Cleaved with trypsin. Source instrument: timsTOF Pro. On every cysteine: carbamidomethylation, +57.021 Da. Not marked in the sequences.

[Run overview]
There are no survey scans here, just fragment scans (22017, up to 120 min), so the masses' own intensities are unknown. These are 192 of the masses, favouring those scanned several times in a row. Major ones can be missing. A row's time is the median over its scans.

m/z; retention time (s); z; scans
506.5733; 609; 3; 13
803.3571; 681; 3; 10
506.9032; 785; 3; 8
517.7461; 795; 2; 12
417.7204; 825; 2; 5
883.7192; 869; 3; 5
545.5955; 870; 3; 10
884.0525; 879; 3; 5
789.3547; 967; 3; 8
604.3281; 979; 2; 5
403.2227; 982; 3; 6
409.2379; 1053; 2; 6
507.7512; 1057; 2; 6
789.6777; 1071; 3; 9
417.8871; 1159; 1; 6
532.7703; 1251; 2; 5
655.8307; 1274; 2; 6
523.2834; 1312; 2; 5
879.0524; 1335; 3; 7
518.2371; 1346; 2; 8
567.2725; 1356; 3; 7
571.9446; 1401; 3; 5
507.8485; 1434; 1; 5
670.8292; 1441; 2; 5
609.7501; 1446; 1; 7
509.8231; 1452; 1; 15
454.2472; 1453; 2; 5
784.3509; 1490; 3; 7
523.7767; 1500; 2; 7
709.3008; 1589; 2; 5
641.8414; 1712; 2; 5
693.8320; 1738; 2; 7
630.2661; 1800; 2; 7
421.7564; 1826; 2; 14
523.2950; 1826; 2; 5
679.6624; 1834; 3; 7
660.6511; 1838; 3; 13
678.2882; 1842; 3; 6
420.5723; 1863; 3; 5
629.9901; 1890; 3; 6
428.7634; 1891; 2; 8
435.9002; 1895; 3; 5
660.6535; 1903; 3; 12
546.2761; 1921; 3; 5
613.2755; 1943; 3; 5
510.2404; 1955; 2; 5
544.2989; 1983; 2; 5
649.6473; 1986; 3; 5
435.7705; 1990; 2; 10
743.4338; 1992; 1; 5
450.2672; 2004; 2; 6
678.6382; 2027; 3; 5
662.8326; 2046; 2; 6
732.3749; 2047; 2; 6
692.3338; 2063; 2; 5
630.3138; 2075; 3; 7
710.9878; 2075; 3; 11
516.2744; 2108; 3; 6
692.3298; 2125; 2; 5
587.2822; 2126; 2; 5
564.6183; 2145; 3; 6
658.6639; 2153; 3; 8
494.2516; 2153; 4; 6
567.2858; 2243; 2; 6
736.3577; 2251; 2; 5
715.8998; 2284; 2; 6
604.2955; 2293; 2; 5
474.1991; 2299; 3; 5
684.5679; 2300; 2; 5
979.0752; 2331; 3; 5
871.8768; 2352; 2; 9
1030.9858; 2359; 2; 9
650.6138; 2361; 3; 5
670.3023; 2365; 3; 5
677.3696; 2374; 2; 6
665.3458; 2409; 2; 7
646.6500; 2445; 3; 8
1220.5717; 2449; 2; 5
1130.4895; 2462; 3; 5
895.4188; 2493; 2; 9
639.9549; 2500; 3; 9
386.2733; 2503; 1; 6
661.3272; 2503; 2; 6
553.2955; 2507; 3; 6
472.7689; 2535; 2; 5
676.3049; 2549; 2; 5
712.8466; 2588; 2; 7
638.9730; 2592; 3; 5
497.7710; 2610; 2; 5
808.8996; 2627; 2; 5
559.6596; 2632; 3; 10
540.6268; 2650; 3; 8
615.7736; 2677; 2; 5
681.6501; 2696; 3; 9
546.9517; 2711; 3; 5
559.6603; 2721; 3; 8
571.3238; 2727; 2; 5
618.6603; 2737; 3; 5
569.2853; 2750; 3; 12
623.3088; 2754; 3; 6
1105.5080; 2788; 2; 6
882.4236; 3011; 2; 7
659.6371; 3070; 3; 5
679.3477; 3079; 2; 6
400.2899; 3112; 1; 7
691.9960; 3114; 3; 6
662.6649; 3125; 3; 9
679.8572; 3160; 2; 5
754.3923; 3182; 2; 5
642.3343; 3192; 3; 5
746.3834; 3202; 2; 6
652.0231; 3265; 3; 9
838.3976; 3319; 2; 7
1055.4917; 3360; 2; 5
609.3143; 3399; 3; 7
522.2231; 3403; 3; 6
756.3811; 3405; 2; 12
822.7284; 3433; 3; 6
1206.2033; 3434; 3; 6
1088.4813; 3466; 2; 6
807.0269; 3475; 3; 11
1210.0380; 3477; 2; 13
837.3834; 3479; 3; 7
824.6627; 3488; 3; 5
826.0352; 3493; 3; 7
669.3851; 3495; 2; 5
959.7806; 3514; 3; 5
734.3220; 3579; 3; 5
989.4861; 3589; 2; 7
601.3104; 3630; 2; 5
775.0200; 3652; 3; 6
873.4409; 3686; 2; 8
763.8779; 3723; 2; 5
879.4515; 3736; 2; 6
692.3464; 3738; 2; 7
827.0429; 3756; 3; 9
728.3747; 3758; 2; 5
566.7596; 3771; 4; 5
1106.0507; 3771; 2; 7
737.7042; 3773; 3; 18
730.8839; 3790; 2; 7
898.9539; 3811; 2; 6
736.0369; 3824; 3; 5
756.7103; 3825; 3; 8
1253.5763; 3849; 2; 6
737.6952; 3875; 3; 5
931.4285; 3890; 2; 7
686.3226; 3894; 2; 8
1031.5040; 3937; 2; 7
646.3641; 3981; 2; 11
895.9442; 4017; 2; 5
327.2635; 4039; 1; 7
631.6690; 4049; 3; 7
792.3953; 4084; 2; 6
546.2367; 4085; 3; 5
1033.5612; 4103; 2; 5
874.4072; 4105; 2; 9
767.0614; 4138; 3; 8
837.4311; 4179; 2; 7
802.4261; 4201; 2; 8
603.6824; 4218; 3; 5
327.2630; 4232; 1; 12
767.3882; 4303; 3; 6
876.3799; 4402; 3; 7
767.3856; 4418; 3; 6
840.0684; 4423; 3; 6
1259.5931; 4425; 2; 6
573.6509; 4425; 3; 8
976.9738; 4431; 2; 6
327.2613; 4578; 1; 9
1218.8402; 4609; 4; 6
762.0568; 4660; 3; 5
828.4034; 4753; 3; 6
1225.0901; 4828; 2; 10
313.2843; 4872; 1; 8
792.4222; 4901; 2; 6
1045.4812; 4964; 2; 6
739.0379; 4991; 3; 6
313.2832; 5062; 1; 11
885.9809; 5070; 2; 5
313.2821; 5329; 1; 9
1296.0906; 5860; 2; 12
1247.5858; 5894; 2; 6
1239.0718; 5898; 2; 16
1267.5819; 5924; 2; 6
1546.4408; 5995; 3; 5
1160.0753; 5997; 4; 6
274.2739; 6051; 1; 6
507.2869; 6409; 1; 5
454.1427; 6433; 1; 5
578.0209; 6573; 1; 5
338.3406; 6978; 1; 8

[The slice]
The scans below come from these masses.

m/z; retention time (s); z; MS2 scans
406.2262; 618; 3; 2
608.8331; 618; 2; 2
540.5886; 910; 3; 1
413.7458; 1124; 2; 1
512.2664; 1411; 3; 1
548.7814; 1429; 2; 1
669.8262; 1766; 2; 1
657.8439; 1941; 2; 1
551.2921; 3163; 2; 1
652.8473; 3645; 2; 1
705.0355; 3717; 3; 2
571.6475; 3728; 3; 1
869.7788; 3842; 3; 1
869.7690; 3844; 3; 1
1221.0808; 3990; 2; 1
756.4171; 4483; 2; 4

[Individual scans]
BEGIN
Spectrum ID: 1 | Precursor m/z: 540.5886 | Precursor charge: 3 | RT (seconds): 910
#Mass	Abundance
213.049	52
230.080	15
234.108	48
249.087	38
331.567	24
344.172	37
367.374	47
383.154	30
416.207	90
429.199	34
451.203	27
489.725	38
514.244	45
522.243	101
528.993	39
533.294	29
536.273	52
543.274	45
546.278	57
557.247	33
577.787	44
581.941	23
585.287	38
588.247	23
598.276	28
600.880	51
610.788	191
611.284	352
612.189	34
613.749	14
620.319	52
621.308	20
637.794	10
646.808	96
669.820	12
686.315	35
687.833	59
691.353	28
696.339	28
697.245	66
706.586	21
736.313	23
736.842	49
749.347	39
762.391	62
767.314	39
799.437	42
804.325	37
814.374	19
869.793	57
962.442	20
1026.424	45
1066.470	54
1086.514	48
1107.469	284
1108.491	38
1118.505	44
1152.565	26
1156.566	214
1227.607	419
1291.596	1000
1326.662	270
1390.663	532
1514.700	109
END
Assigned peaks: 213.049 -> b2-NH3; 230.080 -> b2; 383.154 -> b4-NH3; 416.207 -> y6²⁺; 489.725 -> y7²⁺; 610.788 -> y9²⁺; 637.794 -> y10-NH3²⁺; 814.374 -> y6-NH3; 1107.469 -> y8; 1156.566 -> y9-CH4SO; 1227.607 -> y10-CH4SO; 1291.596 -> y10; 1390.663 -> y11
Ranked matches:
- DNVAIEM[+15.9949]ERNQER | 0.98

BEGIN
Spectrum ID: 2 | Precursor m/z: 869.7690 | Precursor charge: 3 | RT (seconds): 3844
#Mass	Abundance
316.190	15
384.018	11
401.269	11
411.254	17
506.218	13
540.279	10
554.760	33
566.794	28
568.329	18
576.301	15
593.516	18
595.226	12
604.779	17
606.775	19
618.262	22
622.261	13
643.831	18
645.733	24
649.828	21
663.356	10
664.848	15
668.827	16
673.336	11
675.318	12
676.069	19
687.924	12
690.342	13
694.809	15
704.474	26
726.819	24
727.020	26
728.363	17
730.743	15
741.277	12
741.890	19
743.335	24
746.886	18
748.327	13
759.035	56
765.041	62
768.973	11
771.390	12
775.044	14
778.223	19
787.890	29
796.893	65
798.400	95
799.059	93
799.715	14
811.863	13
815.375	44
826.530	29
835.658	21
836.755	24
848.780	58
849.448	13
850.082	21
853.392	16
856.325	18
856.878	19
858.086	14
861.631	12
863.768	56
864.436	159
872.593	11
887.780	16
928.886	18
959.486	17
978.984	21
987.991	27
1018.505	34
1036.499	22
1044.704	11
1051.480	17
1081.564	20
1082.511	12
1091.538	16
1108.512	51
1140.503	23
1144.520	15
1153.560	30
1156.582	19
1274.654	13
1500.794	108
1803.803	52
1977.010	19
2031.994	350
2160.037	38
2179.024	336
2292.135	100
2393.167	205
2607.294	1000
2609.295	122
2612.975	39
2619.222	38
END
Assigned peaks: 316.190 -> b3; 411.254 -> b4-H2O; 554.760 -> y11²⁺; 576.301 -> b5; 690.342 -> b7; 741.890 -> b14-NH3²⁺; 787.890 -> y15-H2O²⁺; 796.893 -> y15²⁺; 849.448 -> b16²⁺; 853.392 -> y8; 863.768 -> p-H2O³⁺; 959.486 -> y18²⁺; 978.984 -> y19-H2O²⁺; 987.991 -> y19²⁺; 1108.512 -> y11; 2031.994 -> y20; 2179.024 -> y21; 2292.135 -> y22; 2393.167 -> y23; 2607.294 -> p
Ranked matches:
- TLTLM[+15.9949]GGPIDTRLNPTGVNDYASGK | 0.90

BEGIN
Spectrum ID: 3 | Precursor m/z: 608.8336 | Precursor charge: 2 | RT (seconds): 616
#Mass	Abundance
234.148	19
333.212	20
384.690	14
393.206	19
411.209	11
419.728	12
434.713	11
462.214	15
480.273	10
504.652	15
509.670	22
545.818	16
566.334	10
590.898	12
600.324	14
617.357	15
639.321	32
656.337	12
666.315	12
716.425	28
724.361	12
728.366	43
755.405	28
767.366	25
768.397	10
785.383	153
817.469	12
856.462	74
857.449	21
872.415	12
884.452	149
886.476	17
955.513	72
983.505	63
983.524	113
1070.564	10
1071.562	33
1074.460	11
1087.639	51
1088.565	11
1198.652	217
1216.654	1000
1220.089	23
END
Assigned peaks: 234.148 -> y2; 333.212 -> y3; 384.690 -> b9-NH3²⁺; 393.206 -> b9²⁺; 600.324 -> p-NH3²⁺; 617.357 -> y7; 639.321 -> b7-H2O; 716.425 -> y8; 728.366 -> b8; 767.366 -> b9-H2O; 785.383 -> b9; 817.469 -> y9; 856.462 -> a10; 884.452 -> b10; 983.524 -> b11; 1070.564 -> b12; 1087.639 -> y12; 1216.654 -> p
Ranked matches:
- EGGRTVGAGVVSK | 0.99

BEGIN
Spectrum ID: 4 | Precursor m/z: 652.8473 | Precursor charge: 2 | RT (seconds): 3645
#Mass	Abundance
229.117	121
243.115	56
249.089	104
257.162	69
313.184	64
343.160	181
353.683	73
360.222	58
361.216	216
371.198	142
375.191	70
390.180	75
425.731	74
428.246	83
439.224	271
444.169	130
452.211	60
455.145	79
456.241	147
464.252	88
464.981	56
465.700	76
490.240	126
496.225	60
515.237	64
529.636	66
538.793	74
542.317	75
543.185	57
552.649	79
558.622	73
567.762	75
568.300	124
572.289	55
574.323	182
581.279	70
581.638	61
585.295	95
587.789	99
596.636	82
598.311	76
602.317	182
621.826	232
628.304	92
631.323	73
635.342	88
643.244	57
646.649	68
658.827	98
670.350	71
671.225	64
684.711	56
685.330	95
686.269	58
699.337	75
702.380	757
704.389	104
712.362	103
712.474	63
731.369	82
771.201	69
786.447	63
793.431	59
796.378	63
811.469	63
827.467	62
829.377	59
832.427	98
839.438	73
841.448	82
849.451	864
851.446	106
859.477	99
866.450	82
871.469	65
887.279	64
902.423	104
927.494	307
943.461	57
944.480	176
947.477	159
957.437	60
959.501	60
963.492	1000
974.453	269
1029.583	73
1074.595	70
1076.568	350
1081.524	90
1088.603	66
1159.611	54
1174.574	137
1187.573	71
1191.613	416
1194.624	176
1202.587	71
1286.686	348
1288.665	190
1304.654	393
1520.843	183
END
Assigned peaks: 229.117 -> b2; 257.162 -> y2-NH3; 343.160 -> internal-DLN; 361.216 -> y3; 428.246 -> a4; 439.224 -> b4-NH3; 456.241 -> b4; 538.793 -> y9²⁺; 574.323 -> y5; 585.295 -> b5-H2O; 587.789 -> y10-NH3²⁺; 702.380 -> y6; 731.369 -> b6; 832.427 -> y7-NH3; 849.451 -> y7; 944.480 -> b8; 963.492 -> y8; 1076.568 -> y9; 1174.574 -> y10-NH3; 1191.613 -> y10
Ranked matches:
- IDLNFQNVSVR | 0.99

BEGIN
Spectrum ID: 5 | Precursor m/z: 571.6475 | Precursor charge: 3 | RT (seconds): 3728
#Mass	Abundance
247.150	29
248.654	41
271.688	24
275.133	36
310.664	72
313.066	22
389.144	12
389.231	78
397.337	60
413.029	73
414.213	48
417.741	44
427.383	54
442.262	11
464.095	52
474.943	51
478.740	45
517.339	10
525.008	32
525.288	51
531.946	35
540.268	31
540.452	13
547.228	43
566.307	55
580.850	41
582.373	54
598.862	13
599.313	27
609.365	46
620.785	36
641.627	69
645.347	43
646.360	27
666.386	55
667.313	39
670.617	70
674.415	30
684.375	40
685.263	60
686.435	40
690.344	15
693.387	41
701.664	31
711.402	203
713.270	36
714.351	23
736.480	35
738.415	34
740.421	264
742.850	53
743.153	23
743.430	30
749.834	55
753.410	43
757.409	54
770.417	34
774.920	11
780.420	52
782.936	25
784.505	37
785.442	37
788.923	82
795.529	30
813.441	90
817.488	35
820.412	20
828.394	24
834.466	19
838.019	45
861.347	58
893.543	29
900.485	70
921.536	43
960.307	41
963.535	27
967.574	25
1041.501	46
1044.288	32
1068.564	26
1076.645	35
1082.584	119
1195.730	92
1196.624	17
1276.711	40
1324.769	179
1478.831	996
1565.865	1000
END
Assigned peaks: no ion series assigned
Ranked matches: no confident match

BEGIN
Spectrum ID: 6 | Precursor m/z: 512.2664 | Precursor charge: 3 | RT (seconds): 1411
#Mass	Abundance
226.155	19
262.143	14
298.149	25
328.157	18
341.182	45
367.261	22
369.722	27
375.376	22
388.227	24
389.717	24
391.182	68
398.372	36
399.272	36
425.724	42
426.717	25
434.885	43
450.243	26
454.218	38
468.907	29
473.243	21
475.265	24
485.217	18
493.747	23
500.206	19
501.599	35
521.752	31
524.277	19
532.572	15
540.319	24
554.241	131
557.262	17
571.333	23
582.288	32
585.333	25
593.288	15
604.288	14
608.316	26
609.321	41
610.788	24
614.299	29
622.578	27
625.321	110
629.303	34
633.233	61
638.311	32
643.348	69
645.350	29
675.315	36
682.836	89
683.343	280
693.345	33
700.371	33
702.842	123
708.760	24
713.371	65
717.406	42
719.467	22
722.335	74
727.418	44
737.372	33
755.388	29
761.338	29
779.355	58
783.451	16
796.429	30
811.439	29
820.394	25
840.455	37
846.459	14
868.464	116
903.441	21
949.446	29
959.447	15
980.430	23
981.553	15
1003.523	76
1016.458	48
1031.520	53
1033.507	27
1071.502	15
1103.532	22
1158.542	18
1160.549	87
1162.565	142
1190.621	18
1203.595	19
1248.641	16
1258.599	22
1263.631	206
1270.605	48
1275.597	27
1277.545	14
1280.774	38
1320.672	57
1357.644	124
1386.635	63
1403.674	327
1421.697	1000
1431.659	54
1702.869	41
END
Assigned peaks: 262.143 -> y2; 369.722 -> b8-H2O²⁺; 391.182 -> y3; 554.241 -> y4; 643.348 -> b7; 682.836 -> y13²⁺; 702.842 -> y14-NH3²⁺; 722.335 -> y6; 761.338 -> y7-H2O; 779.355 -> y7; 796.429 -> b9-NH3; 949.446 -> y9; 981.553 -> b11; 1162.565 -> y11; 1263.631 -> y12; 1403.674 -> y14-H2O; 1421.697 -> y14
Ranked matches:
- IGTTGRGIGPAYEDK | 0.99

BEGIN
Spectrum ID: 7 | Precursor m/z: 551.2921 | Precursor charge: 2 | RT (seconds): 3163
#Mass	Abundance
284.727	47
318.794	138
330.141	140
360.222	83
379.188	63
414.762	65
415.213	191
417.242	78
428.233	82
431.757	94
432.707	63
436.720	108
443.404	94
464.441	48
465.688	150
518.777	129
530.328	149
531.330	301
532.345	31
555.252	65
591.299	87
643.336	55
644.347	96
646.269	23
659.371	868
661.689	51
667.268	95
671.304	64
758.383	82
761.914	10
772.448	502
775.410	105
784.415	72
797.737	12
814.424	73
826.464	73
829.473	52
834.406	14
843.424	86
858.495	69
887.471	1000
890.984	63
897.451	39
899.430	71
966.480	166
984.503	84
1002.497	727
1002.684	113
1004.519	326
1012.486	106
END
Assigned peaks: 417.242 -> y3; 530.328 -> y4; 659.371 -> y5; 772.448 -> y6; 887.471 -> y7; 984.503 -> y8-H2O; 1002.497 -> y8
Ranked matches:
- VDDIELELR | 0.99

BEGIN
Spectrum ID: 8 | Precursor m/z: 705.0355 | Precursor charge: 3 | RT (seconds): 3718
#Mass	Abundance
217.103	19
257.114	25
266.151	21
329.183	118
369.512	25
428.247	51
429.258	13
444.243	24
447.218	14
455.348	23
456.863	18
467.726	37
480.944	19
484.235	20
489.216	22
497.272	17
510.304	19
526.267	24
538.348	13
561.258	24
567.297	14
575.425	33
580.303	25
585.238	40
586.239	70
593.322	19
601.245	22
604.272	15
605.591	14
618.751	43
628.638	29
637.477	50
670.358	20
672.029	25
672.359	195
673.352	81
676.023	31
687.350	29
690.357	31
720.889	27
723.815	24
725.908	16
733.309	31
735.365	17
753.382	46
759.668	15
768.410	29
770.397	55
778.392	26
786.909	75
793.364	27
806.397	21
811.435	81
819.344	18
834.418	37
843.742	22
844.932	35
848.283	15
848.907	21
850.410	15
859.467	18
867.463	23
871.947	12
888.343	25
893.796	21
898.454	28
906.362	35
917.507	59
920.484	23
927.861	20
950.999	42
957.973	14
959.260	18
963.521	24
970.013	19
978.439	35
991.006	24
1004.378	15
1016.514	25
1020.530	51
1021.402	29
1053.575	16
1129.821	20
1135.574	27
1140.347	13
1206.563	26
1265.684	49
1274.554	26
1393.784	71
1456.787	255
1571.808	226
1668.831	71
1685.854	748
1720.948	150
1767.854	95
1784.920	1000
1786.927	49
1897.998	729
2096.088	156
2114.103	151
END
Assigned peaks: 329.183 -> b3; 428.247 -> b4; 567.297 -> y9²⁺; 672.359 -> y11²⁺; 676.023 -> y17³⁺; 753.382 -> b7-NH3; 770.397 -> b7; 806.397 -> y6; 834.418 -> y14-H2O²⁺; 850.410 -> b8-NH3; 867.463 -> b8; 963.521 -> b9-NH3; 970.013 -> b17²⁺; 1020.530 -> b10-NH3; 1456.787 -> y12; 1571.808 -> y13; 1668.831 -> y14-NH3; 1685.854 -> y14; 1784.920 -> y15; 1897.998 -> y16
Ranked matches:
- SQIVNDLPLGRNM[+15.9949]EELIR | 0.99

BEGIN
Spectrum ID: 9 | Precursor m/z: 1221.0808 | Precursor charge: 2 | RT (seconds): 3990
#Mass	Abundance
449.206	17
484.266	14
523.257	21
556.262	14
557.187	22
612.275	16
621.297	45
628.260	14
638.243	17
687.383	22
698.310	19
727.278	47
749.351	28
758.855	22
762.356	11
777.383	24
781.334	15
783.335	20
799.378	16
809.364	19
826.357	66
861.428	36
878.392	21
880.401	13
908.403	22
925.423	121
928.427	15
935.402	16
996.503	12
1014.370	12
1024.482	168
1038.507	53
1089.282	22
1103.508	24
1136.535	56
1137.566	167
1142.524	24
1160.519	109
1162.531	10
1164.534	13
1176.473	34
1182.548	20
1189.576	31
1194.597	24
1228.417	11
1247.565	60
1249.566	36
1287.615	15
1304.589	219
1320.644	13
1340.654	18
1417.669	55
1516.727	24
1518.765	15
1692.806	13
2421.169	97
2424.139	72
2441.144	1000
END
Assigned peaks: 449.206 -> b4; 557.187 -> internal-YDYD; 612.275 -> b5; 621.297 -> y6; 727.278 -> b6; 749.351 -> y8; 758.855 -> y17²⁺; 826.357 -> b7; 878.392 -> y9; 925.423 -> b8; 935.402 -> y10; 996.503 -> a9; 1024.482 -> b9; 1103.508 -> y12; 1137.566 -> b10; 1142.524 -> y13-H2O; 1160.519 -> y13; 1194.597 -> b11; 1247.565 -> y14; 1304.589 -> y15; 1320.644 -> b13-H2O; 1417.669 -> y16; 1516.727 -> y17; 1692.806 -> b17; 2441.144 -> p
Ranked matches:
- AVYDYDVVVIGSGPAGEGAAM[+15.9949]NAAK | 0.99

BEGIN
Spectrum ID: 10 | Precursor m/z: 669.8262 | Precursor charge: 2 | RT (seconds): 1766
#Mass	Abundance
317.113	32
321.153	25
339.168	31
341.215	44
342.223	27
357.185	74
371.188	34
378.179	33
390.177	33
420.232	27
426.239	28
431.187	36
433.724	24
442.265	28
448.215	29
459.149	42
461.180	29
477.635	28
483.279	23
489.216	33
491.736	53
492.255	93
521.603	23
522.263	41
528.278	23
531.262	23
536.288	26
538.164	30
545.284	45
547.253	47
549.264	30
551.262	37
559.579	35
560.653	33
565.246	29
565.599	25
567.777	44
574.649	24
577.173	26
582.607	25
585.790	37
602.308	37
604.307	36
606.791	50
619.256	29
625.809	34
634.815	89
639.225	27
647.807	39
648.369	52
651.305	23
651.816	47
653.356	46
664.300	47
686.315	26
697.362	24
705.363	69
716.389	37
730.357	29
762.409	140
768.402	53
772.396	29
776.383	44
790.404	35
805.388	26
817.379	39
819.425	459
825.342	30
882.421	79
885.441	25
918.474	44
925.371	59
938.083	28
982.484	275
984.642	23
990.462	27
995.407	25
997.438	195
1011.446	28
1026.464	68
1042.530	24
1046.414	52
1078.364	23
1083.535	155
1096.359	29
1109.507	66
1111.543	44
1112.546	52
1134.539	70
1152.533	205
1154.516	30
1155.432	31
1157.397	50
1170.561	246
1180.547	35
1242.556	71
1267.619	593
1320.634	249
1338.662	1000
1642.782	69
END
Assigned peaks: 339.168 -> b4-H2O; 585.790 -> y12²⁺; 625.809 -> y13-NH3²⁺; 648.369 -> y6; 762.409 -> y8; 819.425 -> y9; 982.484 -> y10; 1083.535 -> y11; 1170.561 -> y12; 1267.619 -> y13; 1338.662 -> p
Ranked matches:
- APSTYGGGLSVSSR | 0.90

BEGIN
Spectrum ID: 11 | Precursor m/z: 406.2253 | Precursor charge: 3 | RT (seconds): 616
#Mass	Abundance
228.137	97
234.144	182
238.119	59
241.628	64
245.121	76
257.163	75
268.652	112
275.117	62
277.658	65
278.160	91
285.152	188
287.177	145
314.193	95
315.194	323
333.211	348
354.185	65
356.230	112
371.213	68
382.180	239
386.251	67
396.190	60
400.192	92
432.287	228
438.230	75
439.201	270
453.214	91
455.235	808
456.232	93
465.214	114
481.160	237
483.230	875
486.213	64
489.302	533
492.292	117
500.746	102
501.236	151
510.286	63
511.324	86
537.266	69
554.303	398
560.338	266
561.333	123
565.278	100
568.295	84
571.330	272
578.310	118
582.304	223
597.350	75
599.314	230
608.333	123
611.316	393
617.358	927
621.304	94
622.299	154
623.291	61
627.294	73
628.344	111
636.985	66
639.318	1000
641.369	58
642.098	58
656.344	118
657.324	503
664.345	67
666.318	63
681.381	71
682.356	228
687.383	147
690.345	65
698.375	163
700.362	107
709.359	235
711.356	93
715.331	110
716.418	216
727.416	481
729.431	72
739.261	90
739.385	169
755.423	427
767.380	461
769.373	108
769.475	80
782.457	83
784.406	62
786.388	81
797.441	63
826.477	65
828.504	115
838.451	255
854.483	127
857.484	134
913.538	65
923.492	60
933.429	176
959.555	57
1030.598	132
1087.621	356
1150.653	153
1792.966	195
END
Same neutral mass as scan 3, in a different charge state and at about the same time. The peaks in common include scan 3's y2, y3, y7, y8 and y12.
Assigned peaks: 234.144 -> y2; 285.152 -> internal-VGAG; 333.211 -> y3; 382.180 -> b4-H2O; 400.192 -> b4; 432.287 -> y4; 483.230 -> b5-H2O; 489.302 -> y5; 501.236 -> b5; 560.338 -> y6; 582.304 -> b6-H2O; 617.358 -> y7; 639.318 -> b7-H2O; 657.324 -> b7; 716.418 -> y8; 767.380 -> b9-H2O; 1030.598 -> y11; 1087.621 -> y12
Ranked matches:
- EGGRTVGAGVVSK | 0.99

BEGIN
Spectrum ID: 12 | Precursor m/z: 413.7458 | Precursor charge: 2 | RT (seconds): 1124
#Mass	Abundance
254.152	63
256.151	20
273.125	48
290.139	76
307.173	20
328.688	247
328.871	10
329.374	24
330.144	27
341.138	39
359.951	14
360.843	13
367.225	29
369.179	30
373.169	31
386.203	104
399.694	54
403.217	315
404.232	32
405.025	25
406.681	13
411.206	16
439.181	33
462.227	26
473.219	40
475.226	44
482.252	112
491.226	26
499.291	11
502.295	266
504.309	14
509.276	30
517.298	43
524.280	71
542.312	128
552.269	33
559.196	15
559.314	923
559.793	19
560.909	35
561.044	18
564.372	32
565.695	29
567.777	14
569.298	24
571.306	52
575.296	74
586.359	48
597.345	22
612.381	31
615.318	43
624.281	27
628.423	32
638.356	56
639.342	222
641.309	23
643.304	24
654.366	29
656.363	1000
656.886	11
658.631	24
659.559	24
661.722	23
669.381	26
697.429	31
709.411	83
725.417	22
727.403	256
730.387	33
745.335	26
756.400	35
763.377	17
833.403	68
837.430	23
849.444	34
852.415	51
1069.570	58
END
Assigned peaks: 290.139 -> y2; 307.173 -> b4-H2O; 328.688 -> y6²⁺; 386.203 -> y3-NH3; 502.295 -> y4; 559.314 -> y5; 638.356 -> y6-H2O; 639.342 -> y6-NH3; 656.363 -> y6; 727.403 -> y7
Ranked matches:
- VAPGVIDR | 0.95

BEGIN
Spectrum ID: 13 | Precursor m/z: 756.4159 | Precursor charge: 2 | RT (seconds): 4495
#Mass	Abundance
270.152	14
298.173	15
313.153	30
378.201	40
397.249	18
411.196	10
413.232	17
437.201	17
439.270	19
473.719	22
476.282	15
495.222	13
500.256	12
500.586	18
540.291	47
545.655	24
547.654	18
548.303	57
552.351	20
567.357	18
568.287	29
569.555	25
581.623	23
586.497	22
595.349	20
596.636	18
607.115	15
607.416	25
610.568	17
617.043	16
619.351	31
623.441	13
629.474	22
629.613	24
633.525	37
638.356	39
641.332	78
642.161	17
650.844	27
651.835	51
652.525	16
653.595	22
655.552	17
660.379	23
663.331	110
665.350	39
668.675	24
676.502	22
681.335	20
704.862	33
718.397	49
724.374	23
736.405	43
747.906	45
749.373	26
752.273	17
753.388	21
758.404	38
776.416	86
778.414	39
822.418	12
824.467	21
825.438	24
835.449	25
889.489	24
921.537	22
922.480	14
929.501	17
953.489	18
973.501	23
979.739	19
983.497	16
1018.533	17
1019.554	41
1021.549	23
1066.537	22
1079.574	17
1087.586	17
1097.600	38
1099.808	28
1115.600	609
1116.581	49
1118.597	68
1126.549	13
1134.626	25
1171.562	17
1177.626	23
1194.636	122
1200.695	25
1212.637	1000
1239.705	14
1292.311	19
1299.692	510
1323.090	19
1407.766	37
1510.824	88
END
Assigned peaks: 378.201 -> y4; 397.249 -> b4; 476.282 -> b5-H2O; 548.303 -> y6; 641.332 -> y13-H2O²⁺; 663.331 -> y7; 665.350 -> internal-PPEILD; 747.906 -> p-NH3²⁺; 758.404 -> y8-H2O; 776.416 -> y8; 889.489 -> y9; 1018.533 -> y10; 1097.600 -> y11-H2O; 1115.600 -> y11; 1134.626 -> b11; 1194.636 -> y12-H2O; 1212.637 -> y12; 1299.692 -> y13
Ranked matches:
- LVSPPEILDAVSSGK | 0.99

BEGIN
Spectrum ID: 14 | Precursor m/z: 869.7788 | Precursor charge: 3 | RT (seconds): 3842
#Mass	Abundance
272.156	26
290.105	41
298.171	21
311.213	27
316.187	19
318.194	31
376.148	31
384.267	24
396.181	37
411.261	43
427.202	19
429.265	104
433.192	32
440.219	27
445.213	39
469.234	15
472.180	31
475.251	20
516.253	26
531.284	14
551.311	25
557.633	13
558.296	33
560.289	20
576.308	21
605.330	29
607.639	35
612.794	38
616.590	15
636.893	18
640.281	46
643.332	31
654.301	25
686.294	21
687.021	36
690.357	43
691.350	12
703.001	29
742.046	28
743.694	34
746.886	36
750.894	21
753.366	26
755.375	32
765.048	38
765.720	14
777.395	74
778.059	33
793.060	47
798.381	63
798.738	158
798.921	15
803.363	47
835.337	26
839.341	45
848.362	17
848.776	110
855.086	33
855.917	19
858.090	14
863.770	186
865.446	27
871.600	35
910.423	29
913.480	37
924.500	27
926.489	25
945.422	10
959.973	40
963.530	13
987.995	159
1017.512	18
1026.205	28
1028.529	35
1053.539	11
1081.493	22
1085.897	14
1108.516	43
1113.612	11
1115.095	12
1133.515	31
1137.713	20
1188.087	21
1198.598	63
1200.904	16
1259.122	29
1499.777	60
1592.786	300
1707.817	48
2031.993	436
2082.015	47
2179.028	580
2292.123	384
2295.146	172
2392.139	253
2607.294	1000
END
Same precursor as scan 2 and at about the same time. The peaks in common include that scan's b3, b5, b7, y11, y19²⁺, y20, y21 and y22.
Assigned peaks: 298.171 -> b3-H2O; 316.187 -> b3; 411.261 -> b4-H2O; 427.202 -> y8²⁺; 429.265 -> b4; 469.234 -> internal-PTGVN; 558.296 -> b5-H2O; 576.308 -> b5; 640.281 -> y6; 690.357 -> b7; 798.921 -> b15²⁺; 863.770 -> p-H2O³⁺; 910.423 -> y9; 987.995 -> y19²⁺; 1081.493 -> y21-NH3²⁺; 1108.516 -> y11; 1188.087 -> y23-H2O²⁺; 1499.777 -> b14; 1592.786 -> y15; 1707.817 -> y16; 2031.993 -> y20; 2179.028 -> y21; 2292.123 -> y22; 2607.294 -> p
Ranked matches:
- TLTLM[+15.9949]GGPIDTRLNPTGVNDYASGK | 0.99

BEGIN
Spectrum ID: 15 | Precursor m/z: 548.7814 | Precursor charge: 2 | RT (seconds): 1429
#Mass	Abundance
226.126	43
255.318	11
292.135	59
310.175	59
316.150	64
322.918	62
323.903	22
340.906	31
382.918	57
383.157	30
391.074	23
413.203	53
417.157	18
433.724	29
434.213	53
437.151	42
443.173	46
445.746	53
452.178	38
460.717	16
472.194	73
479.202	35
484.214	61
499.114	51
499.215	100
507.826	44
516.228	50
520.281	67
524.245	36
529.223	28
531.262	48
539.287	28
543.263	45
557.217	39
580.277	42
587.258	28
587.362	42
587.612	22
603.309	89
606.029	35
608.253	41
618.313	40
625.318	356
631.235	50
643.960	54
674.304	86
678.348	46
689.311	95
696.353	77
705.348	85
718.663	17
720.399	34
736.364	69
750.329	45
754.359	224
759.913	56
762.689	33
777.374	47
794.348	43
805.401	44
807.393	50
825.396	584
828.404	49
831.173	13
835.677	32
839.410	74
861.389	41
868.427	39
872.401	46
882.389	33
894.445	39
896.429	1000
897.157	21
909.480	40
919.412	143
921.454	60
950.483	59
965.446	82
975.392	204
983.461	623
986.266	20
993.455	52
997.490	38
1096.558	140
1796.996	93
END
Assigned peaks: 310.175 -> y2; 316.150 -> internal-SEV; 413.203 -> y7²⁺; 417.157 -> internal-AESE; 520.281 -> y4-H2O; 625.318 -> y5; 754.359 -> y6; 807.393 -> y7-H2O; 825.396 -> y7; 896.429 -> y8; 965.446 -> y9-H2O; 983.461 -> y9
Ranked matches:
- LSAAESEVYK | 0.99

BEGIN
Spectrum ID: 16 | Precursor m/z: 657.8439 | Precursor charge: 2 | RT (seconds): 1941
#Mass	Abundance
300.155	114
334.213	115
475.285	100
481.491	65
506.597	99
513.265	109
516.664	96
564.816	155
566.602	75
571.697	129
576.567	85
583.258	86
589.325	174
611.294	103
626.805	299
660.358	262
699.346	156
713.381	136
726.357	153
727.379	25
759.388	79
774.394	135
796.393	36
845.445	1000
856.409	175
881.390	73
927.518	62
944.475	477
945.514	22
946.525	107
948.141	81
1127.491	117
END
Assigned peaks: 300.155 -> b3; 475.285 -> y5; 564.816 -> y12²⁺; 589.325 -> y6; 660.358 -> y7; 774.394 -> y8; 845.445 -> y9
Ranked matches:
- ADLAVANANAASVK | 0.90

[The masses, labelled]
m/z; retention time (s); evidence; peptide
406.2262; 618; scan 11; EGGRTVGAGVVSK
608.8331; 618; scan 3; EGGRTVGAGVVSK
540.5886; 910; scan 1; DNVAIEM[+15.9949]ERNQER
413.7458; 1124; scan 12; VAPGVIDR
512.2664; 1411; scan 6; IGTTGRGIGPAYEDK
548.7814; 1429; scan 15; LSAAESEVYK
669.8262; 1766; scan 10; APSTYGGGLSVSSR
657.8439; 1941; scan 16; ADLAVANANAASVK
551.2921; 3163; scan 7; VDDIELELR
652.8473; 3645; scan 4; IDLNFQNVSVR
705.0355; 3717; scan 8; SQIVNDLPLGRNM[+15.9949]EELIR
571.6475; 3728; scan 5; unknown
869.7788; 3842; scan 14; TLTLM[+15.9949]GGPIDTRLNPTGVNDYASGK
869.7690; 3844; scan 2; TLTLM[+15.9949]GGPIDTRLNPTGVNDYASGK
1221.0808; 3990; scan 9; AVYDYDVVVIGSGPAGEGAAM[+15.9949]NAAK
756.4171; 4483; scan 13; LVSPPEILDAVSSGK